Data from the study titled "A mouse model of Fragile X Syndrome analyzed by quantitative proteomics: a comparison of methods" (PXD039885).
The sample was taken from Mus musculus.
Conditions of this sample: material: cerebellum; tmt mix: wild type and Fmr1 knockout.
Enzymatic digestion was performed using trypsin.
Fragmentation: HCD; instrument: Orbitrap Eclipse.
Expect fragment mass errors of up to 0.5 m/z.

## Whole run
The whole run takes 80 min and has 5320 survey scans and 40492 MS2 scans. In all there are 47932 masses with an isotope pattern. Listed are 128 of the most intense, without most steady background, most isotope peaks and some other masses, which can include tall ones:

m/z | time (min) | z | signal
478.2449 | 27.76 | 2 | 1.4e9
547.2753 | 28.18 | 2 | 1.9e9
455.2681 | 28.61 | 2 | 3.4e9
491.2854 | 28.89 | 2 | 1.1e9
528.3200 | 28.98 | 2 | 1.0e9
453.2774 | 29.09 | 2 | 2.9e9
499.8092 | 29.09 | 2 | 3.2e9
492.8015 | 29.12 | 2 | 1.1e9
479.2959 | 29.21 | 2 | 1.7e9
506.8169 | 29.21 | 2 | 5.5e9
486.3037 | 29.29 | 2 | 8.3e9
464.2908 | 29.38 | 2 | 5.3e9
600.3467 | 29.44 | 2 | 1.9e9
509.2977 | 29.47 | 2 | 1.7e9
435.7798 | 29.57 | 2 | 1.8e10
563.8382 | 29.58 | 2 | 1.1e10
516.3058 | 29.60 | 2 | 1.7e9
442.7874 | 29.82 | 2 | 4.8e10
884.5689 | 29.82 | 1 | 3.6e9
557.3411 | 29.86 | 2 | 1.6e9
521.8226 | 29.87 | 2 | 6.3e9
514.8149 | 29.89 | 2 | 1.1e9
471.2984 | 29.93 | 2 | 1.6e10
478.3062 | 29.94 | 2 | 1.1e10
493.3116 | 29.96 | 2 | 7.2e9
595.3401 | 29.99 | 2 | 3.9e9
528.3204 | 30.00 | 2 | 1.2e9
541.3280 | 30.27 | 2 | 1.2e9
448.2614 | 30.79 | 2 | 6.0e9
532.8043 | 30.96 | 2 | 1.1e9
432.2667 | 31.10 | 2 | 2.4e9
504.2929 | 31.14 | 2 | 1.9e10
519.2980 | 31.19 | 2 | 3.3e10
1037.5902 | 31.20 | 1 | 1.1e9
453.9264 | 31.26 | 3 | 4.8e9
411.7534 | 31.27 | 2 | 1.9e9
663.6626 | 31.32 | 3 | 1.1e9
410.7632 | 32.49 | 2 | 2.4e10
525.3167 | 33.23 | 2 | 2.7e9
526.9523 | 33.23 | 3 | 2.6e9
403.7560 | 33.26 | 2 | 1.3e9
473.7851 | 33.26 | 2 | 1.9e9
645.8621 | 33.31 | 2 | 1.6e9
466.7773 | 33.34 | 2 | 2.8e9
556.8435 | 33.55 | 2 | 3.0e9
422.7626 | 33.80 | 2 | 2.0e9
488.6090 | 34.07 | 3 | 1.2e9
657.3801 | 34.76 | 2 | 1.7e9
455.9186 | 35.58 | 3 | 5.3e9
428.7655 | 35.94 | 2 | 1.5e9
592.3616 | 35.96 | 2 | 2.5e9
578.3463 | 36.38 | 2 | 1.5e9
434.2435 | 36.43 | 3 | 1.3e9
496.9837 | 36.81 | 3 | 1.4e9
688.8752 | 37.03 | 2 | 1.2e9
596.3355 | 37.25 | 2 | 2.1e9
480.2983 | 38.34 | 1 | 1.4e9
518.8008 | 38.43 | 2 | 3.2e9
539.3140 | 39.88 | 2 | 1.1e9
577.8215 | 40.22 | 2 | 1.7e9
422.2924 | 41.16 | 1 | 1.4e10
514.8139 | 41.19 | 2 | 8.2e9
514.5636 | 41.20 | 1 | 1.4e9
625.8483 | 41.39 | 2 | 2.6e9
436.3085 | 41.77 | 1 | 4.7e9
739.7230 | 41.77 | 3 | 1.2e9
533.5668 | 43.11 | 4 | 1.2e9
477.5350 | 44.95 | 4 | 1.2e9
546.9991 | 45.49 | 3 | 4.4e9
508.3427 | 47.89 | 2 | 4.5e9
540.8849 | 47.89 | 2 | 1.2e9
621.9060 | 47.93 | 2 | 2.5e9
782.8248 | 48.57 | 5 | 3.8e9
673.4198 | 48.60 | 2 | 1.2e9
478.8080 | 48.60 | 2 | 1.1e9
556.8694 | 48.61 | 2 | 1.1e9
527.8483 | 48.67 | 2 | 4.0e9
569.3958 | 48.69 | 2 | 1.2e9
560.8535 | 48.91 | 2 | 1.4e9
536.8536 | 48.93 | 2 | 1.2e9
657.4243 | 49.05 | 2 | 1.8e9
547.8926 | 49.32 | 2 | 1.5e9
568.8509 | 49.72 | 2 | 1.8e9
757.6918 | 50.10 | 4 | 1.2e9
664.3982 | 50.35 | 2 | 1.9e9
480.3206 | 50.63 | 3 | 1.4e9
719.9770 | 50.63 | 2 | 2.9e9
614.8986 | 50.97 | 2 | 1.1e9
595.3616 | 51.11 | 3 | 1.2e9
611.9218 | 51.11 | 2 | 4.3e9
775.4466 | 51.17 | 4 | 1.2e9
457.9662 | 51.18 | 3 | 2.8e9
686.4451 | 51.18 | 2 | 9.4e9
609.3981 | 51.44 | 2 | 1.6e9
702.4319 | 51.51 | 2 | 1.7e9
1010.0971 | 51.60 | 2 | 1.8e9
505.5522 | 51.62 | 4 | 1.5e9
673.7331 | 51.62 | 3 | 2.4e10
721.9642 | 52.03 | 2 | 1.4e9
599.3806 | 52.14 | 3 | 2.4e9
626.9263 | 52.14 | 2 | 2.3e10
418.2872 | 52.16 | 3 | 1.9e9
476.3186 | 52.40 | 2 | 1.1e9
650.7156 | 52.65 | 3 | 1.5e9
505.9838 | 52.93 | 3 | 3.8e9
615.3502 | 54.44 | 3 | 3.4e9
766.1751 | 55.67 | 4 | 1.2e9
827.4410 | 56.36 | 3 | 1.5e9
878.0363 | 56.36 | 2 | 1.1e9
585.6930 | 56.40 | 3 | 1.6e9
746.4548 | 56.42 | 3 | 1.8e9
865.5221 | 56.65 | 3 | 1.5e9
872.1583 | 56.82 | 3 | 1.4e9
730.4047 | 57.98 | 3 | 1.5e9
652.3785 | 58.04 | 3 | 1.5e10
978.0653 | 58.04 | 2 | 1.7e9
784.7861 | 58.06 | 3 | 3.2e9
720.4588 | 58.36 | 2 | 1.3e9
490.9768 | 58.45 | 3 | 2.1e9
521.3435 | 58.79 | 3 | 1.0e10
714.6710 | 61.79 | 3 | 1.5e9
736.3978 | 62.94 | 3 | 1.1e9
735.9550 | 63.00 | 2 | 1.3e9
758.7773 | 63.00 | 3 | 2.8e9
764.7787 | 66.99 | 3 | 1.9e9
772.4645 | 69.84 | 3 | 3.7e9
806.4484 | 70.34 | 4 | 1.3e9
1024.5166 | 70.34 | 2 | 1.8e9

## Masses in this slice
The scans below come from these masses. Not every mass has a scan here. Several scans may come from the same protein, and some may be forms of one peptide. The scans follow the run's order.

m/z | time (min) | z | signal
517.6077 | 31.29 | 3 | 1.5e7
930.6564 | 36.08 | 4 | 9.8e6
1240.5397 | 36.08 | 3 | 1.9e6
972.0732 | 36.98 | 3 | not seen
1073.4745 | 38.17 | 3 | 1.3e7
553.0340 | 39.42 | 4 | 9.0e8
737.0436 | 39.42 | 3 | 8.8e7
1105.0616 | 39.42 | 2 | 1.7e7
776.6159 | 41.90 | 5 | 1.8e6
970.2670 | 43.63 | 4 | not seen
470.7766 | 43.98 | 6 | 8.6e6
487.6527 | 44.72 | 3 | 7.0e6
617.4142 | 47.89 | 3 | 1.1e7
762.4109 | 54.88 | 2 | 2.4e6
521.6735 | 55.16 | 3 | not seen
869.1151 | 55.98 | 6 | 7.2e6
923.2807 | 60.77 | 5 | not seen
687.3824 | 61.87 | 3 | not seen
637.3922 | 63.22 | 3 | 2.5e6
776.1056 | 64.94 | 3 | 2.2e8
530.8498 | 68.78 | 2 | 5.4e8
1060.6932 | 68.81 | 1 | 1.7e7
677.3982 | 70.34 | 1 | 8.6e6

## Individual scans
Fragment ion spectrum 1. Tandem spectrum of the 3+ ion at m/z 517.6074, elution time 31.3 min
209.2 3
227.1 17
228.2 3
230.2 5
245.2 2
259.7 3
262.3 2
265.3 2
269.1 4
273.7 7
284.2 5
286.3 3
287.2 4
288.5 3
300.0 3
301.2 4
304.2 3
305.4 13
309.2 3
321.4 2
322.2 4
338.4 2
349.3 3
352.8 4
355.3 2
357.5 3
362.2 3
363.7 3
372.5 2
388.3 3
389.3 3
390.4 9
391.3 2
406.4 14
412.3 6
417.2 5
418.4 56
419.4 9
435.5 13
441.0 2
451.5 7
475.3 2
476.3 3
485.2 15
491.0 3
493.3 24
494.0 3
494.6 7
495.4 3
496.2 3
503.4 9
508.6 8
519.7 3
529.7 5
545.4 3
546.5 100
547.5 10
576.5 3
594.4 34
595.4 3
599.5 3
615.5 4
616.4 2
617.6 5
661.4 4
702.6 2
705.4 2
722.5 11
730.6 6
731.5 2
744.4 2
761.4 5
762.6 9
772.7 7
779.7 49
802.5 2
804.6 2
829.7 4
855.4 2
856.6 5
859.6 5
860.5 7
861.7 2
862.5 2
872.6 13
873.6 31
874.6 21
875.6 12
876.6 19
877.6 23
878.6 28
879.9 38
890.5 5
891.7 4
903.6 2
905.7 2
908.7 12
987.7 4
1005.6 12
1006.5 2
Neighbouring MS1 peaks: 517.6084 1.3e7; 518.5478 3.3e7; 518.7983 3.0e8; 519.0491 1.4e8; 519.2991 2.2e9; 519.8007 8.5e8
First choice: [+304.2071]-LQPEGQTSGSSR
Assignment confidence: 99%
Peak identities:
m/z 262.3: y2
m/z 349.3: y3
m/z 388.3: y4-H2O
m/z 390.4: y8++ or a1
m/z 406.4: y4
m/z 418.4: b1
m/z 419.4: b1 13C
m/z 475.3: y5-H2O
m/z 493.3: y5
m/z 503.4: y10++
m/z 546.5: b2
m/z 547.5: b2 13C
m/z 594.4: y6
m/z 595.4: y6 13C
m/z 615.5: a3
m/z 722.5: y7
m/z 779.7: y8
m/z 829.7: b5
m/z 1005.6: y10
m/z 1006.5: y10 13C

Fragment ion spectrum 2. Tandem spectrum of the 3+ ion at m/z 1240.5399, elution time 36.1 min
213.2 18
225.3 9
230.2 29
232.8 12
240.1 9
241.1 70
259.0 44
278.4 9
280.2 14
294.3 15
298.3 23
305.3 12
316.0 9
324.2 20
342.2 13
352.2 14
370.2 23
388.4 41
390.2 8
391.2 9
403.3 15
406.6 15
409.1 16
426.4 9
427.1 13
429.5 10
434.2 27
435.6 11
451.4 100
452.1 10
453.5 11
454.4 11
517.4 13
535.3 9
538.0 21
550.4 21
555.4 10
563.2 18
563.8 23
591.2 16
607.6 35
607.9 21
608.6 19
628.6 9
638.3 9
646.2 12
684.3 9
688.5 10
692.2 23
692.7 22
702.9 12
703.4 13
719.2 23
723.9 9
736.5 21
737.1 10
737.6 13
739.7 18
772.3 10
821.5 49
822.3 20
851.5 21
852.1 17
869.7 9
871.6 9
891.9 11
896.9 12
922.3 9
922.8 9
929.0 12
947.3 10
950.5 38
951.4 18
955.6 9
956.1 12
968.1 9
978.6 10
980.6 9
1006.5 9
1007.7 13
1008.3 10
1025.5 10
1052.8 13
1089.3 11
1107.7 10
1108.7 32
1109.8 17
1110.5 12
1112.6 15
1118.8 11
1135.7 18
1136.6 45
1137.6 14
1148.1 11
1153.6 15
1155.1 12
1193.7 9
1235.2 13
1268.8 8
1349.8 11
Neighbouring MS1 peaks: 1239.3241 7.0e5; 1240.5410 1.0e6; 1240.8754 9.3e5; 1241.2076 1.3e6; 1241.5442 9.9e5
First choice: EEEEEGEK[+304.2071]EEEEEGQEEEEEEDEGVK[+304.2071]
Assignment confidence: 99%
Peak identities:
m/z 241.1: b2-H2O
m/z 259.0: b2
m/z 370.2: b3-H2O
m/z 388.4: b3
m/z 451.4: y1
m/z 517.4: b4
m/z 550.4: y2
m/z 607.6: y3
m/z 646.2: b5
m/z 703.4: b6
m/z 736.5: y4
m/z 851.5: y5
m/z 955.6: b13++
m/z 980.6: y6
m/z 1112.6: b16++

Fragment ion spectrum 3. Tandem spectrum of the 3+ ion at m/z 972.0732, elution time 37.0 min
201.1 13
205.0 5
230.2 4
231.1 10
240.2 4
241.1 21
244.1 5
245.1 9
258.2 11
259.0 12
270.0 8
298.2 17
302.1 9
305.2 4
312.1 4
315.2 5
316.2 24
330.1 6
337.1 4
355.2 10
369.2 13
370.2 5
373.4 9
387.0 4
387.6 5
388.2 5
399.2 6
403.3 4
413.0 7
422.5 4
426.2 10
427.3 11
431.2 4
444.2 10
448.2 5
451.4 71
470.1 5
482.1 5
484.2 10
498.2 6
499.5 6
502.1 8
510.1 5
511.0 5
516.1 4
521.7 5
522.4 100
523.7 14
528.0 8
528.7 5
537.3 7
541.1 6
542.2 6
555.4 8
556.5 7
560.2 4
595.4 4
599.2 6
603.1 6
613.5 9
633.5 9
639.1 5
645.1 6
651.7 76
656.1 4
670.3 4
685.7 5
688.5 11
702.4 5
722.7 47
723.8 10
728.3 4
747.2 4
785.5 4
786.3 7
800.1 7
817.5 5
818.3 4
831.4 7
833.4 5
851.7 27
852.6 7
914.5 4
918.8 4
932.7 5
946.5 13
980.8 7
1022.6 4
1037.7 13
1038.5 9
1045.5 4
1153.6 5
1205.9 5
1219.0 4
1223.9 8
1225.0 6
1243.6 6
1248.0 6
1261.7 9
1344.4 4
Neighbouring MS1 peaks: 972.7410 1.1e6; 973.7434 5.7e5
First choice: DEGEQEEEEGETEAEGEGEEAEAK[+304.2071]
Assignment confidence: 99%
Peak identities:
m/z 245.1: b2
m/z 302.1: b3
m/z 431.2: b4
m/z 451.4: y1
m/z 522.4: y2
m/z 633.5: y3-H2O
m/z 651.7: y3
m/z 688.5: b6
m/z 722.7: y4
m/z 723.8: y4 13C
m/z 817.5: b7
m/z 851.7: y5
m/z 852.6: y5 13C
m/z 946.5: b8
m/z 980.8: y6
m/z 1037.7: y7
m/z 1038.5: y7 13C
m/z 1223.9: y9 or b23-H2O++
m/z 1261.7: b11

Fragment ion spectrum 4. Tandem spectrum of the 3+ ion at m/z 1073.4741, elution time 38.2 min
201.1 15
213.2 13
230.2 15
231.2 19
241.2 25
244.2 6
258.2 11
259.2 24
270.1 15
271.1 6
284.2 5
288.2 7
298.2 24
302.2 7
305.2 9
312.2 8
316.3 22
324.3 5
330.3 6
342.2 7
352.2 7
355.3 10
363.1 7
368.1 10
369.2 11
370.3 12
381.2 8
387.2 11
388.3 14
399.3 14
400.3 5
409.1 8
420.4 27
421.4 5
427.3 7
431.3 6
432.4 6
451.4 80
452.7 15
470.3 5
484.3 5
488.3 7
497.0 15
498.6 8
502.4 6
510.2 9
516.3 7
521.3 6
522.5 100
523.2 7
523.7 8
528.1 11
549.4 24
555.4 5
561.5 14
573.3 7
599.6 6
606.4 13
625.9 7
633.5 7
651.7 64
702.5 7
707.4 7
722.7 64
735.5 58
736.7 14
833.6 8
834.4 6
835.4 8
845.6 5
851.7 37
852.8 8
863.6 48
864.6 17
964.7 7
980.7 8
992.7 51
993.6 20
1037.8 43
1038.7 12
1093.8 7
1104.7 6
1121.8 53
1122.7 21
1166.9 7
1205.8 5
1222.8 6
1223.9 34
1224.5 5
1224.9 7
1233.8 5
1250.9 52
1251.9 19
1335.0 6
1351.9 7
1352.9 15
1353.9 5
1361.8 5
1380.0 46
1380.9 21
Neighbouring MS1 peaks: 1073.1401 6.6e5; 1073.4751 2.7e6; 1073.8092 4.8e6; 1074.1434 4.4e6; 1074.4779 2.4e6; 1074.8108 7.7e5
Compared with scan 3, the neutral mass is about 304.20 Da heavier. Shared peaks include scan 3's y1, y2, y3, y4, y5, y6 and y7. Moved by the same mass: that scan's b2 to 549.4, b3 to 606.4, b4 to 735.5, b6 to 992.7, b7 to 1121.8.
First choice: [+304.2071]-DEGEQEEEEGETEAEGEGEEAEAK[+304.2071]
Assignment confidence: 99%
Peak identities:
m/z 420.4: b1
m/z 421.4: b1 13C
m/z 451.4: y1
m/z 497.0: b6++
m/z 522.5: y2
m/z 549.4: b2
m/z 561.5: b7++
m/z 606.4: b3
m/z 651.7: y3
m/z 722.7: y4
m/z 735.5: b4
m/z 736.7: b4 13C
m/z 845.6: b5-H2O
m/z 851.7: y5
m/z 852.8: y5 13C
m/z 863.6: b5
m/z 864.6: b5 13C
m/z 980.7: y6
m/z 992.7: b6
m/z 993.6: b6 13C
m/z 1037.8: y7
m/z 1038.7: y7 13C
m/z 1104.7: b7-NH3
m/z 1121.8: b7
m/z 1122.7: b7 13C
m/z 1166.9: y8
m/z 1205.8: y9-H2O
m/z 1223.9: y9
m/z 1250.9: b8
m/z 1251.9: b8 13C
m/z 1352.9: y10
m/z 1353.9: y10 13C
m/z 1361.8: b9-H2O
m/z 1380.0: b9
m/z 1380.9: b9 13C

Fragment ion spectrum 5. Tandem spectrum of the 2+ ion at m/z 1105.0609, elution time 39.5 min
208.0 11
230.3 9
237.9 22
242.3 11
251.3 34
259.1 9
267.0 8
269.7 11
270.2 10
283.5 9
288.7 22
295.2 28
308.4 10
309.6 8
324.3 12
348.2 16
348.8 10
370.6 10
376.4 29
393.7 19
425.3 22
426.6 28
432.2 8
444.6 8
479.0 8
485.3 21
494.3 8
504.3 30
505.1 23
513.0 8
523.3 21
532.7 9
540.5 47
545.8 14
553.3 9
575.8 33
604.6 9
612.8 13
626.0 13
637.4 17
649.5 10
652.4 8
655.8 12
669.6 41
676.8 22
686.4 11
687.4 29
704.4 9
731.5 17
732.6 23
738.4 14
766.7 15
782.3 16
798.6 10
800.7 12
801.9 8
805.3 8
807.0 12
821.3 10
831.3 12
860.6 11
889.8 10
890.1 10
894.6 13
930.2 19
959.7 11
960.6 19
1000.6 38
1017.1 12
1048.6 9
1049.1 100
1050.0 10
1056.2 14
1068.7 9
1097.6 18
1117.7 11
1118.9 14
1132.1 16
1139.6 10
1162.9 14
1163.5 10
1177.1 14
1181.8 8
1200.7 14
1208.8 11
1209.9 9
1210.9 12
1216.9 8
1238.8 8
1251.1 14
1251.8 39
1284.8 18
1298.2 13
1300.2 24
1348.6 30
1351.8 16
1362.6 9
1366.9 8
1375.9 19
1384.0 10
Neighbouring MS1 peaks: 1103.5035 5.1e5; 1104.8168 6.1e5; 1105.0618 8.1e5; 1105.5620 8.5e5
First choice: [+304.2071]-AQVQLDSDHLEEDIHR
Assignment confidence: 99%
Peak identities:
m/z 295.2: y2-NH3
m/z 348.2: a1
m/z 376.4: b1
m/z 425.3: y3
m/z 504.3: b2
m/z 540.5: y4
m/z 575.8: a3
m/z 626.0: y10++
m/z 669.6: y5
m/z 731.5: b4
m/z 798.6: y6
m/z 959.7: b6
m/z 1048.6: y8
m/z 1163.5: y9

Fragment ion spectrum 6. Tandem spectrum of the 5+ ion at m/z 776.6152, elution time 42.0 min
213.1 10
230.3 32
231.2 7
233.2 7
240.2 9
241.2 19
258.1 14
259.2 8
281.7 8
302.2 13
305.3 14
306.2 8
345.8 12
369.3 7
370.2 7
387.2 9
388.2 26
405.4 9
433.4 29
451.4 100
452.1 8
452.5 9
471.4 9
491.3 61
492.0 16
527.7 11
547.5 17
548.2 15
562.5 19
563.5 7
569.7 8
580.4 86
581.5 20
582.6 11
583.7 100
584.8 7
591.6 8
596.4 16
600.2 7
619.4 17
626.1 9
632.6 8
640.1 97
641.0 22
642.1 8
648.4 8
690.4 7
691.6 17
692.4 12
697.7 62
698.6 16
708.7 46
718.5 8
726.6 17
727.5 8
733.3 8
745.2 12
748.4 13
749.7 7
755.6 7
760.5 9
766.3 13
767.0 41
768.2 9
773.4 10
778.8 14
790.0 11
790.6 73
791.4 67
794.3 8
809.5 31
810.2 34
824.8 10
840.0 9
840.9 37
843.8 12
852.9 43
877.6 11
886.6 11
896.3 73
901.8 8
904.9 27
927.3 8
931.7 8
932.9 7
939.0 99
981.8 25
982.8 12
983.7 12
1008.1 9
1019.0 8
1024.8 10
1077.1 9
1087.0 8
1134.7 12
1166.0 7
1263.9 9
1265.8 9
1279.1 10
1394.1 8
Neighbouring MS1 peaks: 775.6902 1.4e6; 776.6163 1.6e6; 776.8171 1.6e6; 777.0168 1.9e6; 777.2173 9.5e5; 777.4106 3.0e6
First choice: [+304.2071]-K[+304.2071]EDIAIN[+0.9840]GEVEGK[+304.2071]EEEEQETQEK[+304.2071]
Assignment confidence: 90%
Peak identities:
m/z 369.3: b1++
m/z 405.4: y4++
m/z 433.4: y1-H2O
m/z 451.4: y1
m/z 491.3: b3++
m/z 548.2: b4++
m/z 562.5: y2-H2O
m/z 580.4: y2
m/z 581.5: y2 13C
m/z 583.7: b5++
m/z 640.1: b6++
m/z 690.4: y3-H2O
m/z 691.6: y3-NH3 or y12+++
m/z 697.7: b7++
m/z 708.7: y3
m/z 773.4: precursor-H2O^5
m/z 790.6: b9++
m/z 809.5: y4
m/z 852.9: b15+++
m/z 904.9: b11++
m/z 981.8: b3
m/z 982.8: b3 13C
m/z 1008.1: y11++
m/z 1166.0: b5

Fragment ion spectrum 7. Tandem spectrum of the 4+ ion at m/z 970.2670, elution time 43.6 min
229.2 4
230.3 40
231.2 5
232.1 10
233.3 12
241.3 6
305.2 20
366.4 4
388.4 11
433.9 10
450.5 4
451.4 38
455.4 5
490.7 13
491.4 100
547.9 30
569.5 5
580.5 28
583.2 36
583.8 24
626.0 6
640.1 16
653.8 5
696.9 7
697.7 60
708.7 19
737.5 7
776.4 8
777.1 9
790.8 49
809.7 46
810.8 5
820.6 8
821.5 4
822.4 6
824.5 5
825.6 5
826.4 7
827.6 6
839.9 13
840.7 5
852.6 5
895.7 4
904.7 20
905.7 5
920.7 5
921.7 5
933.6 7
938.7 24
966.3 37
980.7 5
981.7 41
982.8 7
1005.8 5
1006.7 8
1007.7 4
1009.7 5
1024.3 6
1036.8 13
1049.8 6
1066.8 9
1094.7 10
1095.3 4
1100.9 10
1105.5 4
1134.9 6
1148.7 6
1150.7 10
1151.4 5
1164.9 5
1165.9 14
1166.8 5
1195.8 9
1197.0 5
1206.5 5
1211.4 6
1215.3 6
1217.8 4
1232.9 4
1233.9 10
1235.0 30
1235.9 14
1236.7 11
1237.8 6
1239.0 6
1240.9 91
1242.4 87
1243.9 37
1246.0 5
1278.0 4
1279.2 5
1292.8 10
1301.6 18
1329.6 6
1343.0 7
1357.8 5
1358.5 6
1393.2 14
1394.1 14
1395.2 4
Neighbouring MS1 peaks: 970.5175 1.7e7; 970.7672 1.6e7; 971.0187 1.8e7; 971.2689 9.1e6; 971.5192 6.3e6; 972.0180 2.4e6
Relative to scan 6, the neutral mass is about 1.00 Da lighter. Recurring here: scan 6's b4++, b5, b5++, b6++, y1, y2, y3 and y4.
First choice: [+304.2071]-K[+304.2071]EDIAINGEVEGK[+304.2071]EEEEQETQEK[+304.2071]
Assignment confidence: 99%
Peak identities:
m/z 433.9: b2++
m/z 451.4: y1
m/z 491.4: b3++
m/z 547.9: b4++
m/z 580.5: y2
m/z 583.8: b5++
m/z 640.1: b6++
m/z 708.7: y3
m/z 809.7: y4
m/z 810.8: y4 13C
m/z 839.9: b10++
m/z 920.7: y5-H2O
m/z 938.7: y5
m/z 981.7: b3
m/z 982.8: b3 13C
m/z 1036.8: y12++
m/z 1066.8: y6
m/z 1094.7: b4
m/z 1150.7: y14++
m/z 1165.9: b5
m/z 1166.8: b5 13C
m/z 1195.8: y7
m/z 1215.3: y15++
m/z 1235.0: y16-H2O++
m/z 1243.9: y16++
m/z 1278.0: b15++
m/z 1393.2: y19++ or b7

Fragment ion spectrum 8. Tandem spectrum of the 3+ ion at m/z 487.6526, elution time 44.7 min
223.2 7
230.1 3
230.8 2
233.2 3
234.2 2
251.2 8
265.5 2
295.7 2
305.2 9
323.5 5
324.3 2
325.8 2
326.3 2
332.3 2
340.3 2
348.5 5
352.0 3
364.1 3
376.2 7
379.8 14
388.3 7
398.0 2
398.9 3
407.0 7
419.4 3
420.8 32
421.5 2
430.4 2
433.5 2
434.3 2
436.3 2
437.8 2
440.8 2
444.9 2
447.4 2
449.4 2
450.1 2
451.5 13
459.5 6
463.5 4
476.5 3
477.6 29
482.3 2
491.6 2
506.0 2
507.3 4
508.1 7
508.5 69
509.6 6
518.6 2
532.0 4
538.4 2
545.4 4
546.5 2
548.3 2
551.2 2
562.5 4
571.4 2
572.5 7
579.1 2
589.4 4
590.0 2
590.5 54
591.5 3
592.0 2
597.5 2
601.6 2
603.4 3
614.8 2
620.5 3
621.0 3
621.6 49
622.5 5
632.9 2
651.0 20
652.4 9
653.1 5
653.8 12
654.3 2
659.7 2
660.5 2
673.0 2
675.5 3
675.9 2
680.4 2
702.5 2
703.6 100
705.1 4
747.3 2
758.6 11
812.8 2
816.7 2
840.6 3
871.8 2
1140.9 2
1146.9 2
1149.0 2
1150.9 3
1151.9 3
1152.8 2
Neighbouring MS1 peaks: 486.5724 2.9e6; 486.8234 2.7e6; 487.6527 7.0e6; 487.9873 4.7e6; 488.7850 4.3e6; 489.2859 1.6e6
First choice: [+304.2071]-ATILHLGK[+304.2071]
Assignment confidence: 99%
Peak identities:
m/z 379.8: y4++
m/z 420.8: b5++
m/z 451.5: y1
m/z 459.5: b2-H2O
m/z 477.6: b6++ or b2
m/z 506.0: b7++
m/z 508.5: y2
m/z 509.6: y2 13C
m/z 562.5: a3
m/z 572.5: b3-H2O
m/z 590.5: b3
m/z 591.5: b3 13C
m/z 621.6: y3
m/z 622.5: y3 13C
m/z 703.6: b4
m/z 758.6: y4
m/z 840.6: b5

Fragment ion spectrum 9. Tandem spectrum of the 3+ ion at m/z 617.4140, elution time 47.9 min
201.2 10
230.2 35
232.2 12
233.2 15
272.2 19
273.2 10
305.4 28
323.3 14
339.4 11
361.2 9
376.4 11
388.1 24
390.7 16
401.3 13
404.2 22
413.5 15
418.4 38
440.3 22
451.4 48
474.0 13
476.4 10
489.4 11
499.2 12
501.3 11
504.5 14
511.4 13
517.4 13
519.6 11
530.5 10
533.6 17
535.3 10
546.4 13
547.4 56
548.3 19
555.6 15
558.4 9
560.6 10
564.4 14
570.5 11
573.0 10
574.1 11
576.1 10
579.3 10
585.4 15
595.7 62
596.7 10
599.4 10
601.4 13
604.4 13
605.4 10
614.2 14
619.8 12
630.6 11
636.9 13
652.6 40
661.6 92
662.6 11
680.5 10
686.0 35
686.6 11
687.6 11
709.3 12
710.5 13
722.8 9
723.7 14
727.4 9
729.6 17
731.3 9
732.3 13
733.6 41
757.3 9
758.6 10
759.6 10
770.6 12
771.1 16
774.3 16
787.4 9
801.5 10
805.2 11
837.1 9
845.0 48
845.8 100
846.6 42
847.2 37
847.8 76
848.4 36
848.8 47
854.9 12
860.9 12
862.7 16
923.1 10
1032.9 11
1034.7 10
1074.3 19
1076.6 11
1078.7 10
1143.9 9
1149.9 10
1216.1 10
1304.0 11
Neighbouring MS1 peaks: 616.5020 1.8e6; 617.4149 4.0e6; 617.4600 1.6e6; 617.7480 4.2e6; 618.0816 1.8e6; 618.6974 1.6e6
First choice: [+304.2071]-LEPLK[+304.2071]PLK[+304.2071]
Assignment confidence: 99%
Peak identities:
m/z 418.4: b1
m/z 451.4: y1
m/z 547.4: b2 or y4++
m/z 564.4: y2
m/z 595.7: b5++
m/z 604.4: y5++
m/z 652.6: y6++
m/z 661.6: y3
m/z 662.6: y3 13C
m/z 1304.0: y6

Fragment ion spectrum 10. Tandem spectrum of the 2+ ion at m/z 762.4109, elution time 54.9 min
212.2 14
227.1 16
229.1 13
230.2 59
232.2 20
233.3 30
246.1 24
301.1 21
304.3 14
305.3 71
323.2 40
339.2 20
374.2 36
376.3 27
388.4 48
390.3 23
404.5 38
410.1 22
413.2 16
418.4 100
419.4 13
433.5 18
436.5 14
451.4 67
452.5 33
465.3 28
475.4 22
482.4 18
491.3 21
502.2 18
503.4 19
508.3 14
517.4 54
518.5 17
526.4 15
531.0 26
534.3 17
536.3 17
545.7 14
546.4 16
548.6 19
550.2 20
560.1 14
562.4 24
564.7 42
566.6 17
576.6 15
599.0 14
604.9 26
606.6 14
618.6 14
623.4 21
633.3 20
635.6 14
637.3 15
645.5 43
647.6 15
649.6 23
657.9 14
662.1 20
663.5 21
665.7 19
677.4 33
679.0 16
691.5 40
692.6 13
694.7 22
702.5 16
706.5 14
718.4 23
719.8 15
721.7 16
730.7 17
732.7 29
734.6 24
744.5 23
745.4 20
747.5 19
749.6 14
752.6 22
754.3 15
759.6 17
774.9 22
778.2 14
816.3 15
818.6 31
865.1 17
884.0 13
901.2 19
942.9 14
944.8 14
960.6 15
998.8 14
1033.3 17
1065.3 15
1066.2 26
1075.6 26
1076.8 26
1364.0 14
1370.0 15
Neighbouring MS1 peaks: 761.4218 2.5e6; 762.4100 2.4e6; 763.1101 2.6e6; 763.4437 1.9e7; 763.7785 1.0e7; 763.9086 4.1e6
First choice: no peptide assigned

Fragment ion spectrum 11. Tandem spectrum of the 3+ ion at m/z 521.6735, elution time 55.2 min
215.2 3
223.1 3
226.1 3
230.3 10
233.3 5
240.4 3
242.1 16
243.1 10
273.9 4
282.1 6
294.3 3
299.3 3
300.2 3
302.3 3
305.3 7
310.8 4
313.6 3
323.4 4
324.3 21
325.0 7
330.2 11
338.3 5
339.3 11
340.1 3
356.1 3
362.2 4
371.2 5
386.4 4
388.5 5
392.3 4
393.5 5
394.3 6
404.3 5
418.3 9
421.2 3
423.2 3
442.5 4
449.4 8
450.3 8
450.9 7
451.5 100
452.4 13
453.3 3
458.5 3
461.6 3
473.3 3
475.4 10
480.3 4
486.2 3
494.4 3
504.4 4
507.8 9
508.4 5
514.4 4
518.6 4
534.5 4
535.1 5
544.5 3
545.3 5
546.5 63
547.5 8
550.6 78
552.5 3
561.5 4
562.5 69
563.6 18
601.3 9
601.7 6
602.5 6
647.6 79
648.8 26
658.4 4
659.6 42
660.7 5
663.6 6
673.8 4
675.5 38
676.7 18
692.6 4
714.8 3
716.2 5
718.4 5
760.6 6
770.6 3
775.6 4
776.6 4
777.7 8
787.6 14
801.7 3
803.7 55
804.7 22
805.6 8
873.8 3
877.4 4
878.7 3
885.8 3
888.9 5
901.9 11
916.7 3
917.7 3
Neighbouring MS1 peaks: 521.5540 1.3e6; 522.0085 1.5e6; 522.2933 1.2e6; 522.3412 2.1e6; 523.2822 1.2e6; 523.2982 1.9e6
First choice: [+304.2071]-GSLLQIPVK[+304.2071]
Assignment confidence: 80%
Peak identities:
m/z 324.3: y3++
m/z 449.4: b2
m/z 451.5: y1
m/z 452.4: y1 13C
m/z 534.5: a3
m/z 544.5: b3-H2O
m/z 550.6: y2
m/z 562.5: b3
m/z 563.6: b3 13C
m/z 647.6: y3
m/z 648.8: y3 13C
m/z 675.5: b4
m/z 676.7: b4 13C
m/z 760.6: y4
m/z 803.7: b5
m/z 804.7: b5 13C
m/z 916.7: b6

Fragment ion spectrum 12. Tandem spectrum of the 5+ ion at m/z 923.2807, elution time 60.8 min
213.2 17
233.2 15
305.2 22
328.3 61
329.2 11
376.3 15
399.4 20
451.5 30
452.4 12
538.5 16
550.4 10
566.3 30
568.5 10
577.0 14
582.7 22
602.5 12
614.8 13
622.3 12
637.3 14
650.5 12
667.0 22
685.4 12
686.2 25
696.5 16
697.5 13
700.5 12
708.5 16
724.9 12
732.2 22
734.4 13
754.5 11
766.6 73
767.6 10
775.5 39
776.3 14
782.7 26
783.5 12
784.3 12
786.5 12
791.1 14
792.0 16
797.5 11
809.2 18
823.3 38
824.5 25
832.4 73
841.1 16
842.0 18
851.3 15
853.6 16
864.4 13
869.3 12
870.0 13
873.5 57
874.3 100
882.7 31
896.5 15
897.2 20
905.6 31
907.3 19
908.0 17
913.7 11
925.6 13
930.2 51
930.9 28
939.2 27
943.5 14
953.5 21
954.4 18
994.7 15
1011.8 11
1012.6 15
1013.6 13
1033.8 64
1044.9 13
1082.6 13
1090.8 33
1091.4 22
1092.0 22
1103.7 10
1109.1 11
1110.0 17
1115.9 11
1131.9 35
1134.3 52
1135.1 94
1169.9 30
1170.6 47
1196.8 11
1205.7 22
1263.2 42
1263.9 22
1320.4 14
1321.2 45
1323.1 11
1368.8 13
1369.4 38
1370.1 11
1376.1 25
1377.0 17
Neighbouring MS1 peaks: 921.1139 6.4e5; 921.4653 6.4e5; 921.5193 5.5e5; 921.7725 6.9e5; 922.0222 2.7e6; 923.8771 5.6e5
First choice: [+304.2071]-AM[+15.9949]AALTDHPYASLTLPDDAASDC[+57.0215]LFLRPGLPGATPFLLHR
Assignment confidence: 98%
Peak identities:
m/z 213.2: y3++
m/z 376.3: b1
m/z 538.5: y4
m/z 566.3: a3 or b8++
m/z 614.8: b9++
m/z 685.4: y5
m/z 696.5: b10++
m/z 775.5: b12++
m/z 823.3: y15++
m/z 882.7: b14++
m/z 939.2: b15++
m/z 994.7: b7 or y9-NH3
m/z 1090.8: y19++
m/z 1134.3: y20++
m/z 1169.9: y21++
m/z 1320.4: y24++
m/z 1368.8: y25++

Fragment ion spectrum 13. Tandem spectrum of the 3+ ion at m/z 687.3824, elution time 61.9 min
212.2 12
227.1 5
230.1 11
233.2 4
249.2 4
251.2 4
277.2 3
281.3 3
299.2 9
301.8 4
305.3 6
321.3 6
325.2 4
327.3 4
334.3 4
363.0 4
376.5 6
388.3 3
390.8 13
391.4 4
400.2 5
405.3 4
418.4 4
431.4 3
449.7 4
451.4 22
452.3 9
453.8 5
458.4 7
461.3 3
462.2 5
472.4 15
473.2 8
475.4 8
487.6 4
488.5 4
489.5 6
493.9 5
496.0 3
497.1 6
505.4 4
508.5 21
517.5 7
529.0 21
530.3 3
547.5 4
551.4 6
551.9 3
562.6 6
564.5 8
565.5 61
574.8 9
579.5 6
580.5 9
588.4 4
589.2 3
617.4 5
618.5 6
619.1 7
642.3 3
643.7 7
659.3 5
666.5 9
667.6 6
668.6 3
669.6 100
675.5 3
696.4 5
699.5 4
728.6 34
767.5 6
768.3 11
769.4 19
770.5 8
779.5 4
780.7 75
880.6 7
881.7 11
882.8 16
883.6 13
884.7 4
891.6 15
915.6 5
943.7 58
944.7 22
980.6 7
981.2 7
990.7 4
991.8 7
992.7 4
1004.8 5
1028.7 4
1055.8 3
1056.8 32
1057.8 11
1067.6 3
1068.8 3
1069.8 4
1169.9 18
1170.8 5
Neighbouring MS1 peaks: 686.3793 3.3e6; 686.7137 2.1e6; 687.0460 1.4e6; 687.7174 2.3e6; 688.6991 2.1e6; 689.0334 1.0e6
First choice: [+304.2071]-FVNDYILYYGGK[+304.2071]
Assignment confidence: 99%
Peak identities:
m/z 451.4: y1
m/z 452.3: y1 13C
m/z 472.4: b5++
m/z 508.5: y2
m/z 529.0: b6++
m/z 547.5: y3-H2O
m/z 565.5: y3
m/z 728.6: y4
m/z 768.3: b10-H2O++
m/z 780.7: b4
m/z 891.6: y5
m/z 943.7: b5
m/z 944.7: b5 13C
m/z 1004.8: y6
m/z 1056.8: b6
m/z 1057.8: b6 13C
m/z 1169.9: b7
m/z 1170.8: b7 13C

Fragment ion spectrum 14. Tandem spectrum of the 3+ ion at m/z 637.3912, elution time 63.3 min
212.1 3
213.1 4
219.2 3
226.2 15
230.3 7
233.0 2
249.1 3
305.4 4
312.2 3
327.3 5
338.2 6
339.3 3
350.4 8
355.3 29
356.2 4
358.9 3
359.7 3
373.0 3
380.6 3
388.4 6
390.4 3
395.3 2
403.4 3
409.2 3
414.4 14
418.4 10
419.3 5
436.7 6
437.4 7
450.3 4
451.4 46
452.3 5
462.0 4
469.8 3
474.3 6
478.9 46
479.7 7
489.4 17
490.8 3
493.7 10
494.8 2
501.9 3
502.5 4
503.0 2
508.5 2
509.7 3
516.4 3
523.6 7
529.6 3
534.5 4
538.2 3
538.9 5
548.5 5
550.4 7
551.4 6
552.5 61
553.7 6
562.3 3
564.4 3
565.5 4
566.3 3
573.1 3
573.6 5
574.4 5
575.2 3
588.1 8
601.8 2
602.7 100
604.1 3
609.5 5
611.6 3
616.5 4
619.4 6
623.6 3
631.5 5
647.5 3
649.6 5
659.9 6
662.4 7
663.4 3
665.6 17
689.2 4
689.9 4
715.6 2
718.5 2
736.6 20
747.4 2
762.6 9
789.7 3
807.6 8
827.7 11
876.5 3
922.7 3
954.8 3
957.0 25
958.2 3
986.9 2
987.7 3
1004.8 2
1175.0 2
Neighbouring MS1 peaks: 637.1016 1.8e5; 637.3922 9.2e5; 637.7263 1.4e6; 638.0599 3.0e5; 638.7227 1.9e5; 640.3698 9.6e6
First choice: [+304.2071]-IALPQEFAALTK[+304.2071]
Assignment confidence: 99%
Peak identities:
m/z 226.2: y1++
m/z 350.4: b4++
m/z 390.4: a1
m/z 414.4: b5++
m/z 418.4: b1
m/z 451.4: y1
m/z 452.3: y1 13C
m/z 478.9: b6++
m/z 489.4: b2
m/z 534.5: y2-H2O
m/z 552.5: y2
m/z 602.7: b3
m/z 665.6: y3
m/z 736.6: y4
m/z 789.7: y5-H2O
m/z 807.6: y5
m/z 827.7: b5
m/z 954.8: y6

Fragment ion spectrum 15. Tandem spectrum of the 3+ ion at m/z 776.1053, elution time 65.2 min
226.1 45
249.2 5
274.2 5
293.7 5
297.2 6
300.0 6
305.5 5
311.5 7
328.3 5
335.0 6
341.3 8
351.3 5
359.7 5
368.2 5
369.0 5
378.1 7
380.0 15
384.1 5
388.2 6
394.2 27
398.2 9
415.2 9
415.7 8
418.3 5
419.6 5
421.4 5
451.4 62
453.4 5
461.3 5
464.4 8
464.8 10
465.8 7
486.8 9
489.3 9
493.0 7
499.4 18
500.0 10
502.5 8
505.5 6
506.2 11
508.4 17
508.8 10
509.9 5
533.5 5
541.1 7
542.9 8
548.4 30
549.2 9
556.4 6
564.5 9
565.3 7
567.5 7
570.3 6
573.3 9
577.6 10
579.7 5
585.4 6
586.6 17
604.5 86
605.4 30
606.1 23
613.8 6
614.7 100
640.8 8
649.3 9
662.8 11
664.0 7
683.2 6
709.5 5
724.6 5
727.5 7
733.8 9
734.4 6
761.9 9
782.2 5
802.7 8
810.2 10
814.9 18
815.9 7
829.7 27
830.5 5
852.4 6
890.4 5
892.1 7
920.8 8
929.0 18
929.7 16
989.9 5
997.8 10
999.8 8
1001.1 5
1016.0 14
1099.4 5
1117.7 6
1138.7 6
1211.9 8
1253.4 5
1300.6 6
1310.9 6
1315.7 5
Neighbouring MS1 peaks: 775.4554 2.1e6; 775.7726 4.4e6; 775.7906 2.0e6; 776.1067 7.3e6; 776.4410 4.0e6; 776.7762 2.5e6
First choice: not identified

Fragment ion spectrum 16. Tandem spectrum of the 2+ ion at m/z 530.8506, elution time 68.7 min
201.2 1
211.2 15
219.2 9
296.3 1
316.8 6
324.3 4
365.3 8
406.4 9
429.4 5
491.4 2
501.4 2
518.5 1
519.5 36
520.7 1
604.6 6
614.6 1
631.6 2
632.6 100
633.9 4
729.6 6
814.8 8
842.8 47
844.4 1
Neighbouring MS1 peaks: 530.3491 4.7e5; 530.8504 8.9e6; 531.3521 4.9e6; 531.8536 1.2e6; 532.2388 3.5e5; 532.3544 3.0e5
First choice: [+304.2071]-TLIPVTI
Assignment confidence: 90%
Peak identities:
m/z 406.4: b1
m/z 429.4: y4
m/z 491.4: a2
m/z 501.4: b2-H2O
m/z 519.5: b2
m/z 520.7: b2 13C
m/z 604.6: a3
m/z 614.6: b3-H2O
m/z 632.6: b3
m/z 729.6: b4

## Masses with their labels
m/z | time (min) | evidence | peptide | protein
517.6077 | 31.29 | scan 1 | [+304.2071]-LQPEGQTSGSSR | Ppfia3
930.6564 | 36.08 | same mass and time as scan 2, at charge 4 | EEEEEGEK[+304.2071]EEEEEGQEEEEEEDEGVK[+304.2071] | Nefm
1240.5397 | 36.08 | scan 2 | EEEEEGEK[+304.2071]EEEEEGQEEEEEEDEGVK[+304.2071] | Nefm
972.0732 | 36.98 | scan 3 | DEGEQEEEEGETEAEGEGEEAEAK[+304.2071] | Nefm
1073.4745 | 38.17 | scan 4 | [+304.2071]-DEGEQEEEEGETEAEGEGEEAEAK[+304.2071] | Nefm
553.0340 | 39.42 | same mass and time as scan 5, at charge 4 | [+304.2071]-AQVQLDSDHLEEDIHR | Nefm
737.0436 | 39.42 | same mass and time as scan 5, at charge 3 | [+304.2071]-AQVQLDSDHLEEDIHR | Nefm
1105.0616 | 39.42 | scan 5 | [+304.2071]-AQVQLDSDHLEEDIHR | Nefm
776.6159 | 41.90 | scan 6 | [+304.2071]-K[+304.2071]EDIAIN[+0.9840]GEVEGK[+304.2071]EEEEQETQEK[+304.2071] | Nefm
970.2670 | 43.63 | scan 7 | [+304.2071]-K[+304.2071]EDIAINGEVEGK[+304.2071]EEEEQETQEK[+304.2071] | Nefm
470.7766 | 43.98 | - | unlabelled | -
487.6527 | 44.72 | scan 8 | [+304.2071]-ATILHLGK[+304.2071] | Copb1
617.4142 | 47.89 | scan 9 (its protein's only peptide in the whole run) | [+304.2071]-LEPLK[+304.2071]PLK[+304.2071] | Prr12 (rests on one peptide)
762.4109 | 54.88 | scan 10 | unlabelled | -
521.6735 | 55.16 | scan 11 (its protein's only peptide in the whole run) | [+304.2071]-GSLLQIPVK[+304.2071] (uncertain) | Slc4a7, if the peptide is right (rests on one peptide)
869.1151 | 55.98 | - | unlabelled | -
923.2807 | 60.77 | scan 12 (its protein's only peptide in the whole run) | [+304.2071]-AM[+15.9949]AALTDHPYASLTLPDDAASDC[+57.0215]LFLRPGLPGATPFLLHR | Ddah2 (rests on one peptide)
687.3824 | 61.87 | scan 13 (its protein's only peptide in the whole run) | [+304.2071]-FVNDYILYYGGK[+304.2071] | Fra10ac1 (rests on one peptide)
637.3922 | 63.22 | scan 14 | [+304.2071]-IALPQEFAALTK[+304.2071] | Ppfia3
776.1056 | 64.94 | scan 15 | unlabelled | -
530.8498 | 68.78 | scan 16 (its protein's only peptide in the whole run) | [+304.2071]-TLIPVTI | Clk4 (rests on one peptide)
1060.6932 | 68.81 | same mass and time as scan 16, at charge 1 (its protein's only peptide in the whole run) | [+304.2071]-TLIPVTI | Clk4 (rests on one peptide)
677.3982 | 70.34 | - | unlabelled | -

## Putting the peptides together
- Scans 1 and 14: 2 peptides of Liprin-alpha-3 (Ppfia3, P60469). These scans cover residues 76-87 and 1172-1183 of its 1194 residues.
- Scans 2, 3, 4, 5, 6 and 7: 4 peptides of Neurofilament medium polypeptide (Nefm, P08553). These scans cover residues 167-182, 511-536, 554-577 and 729-751 of its 848 residues.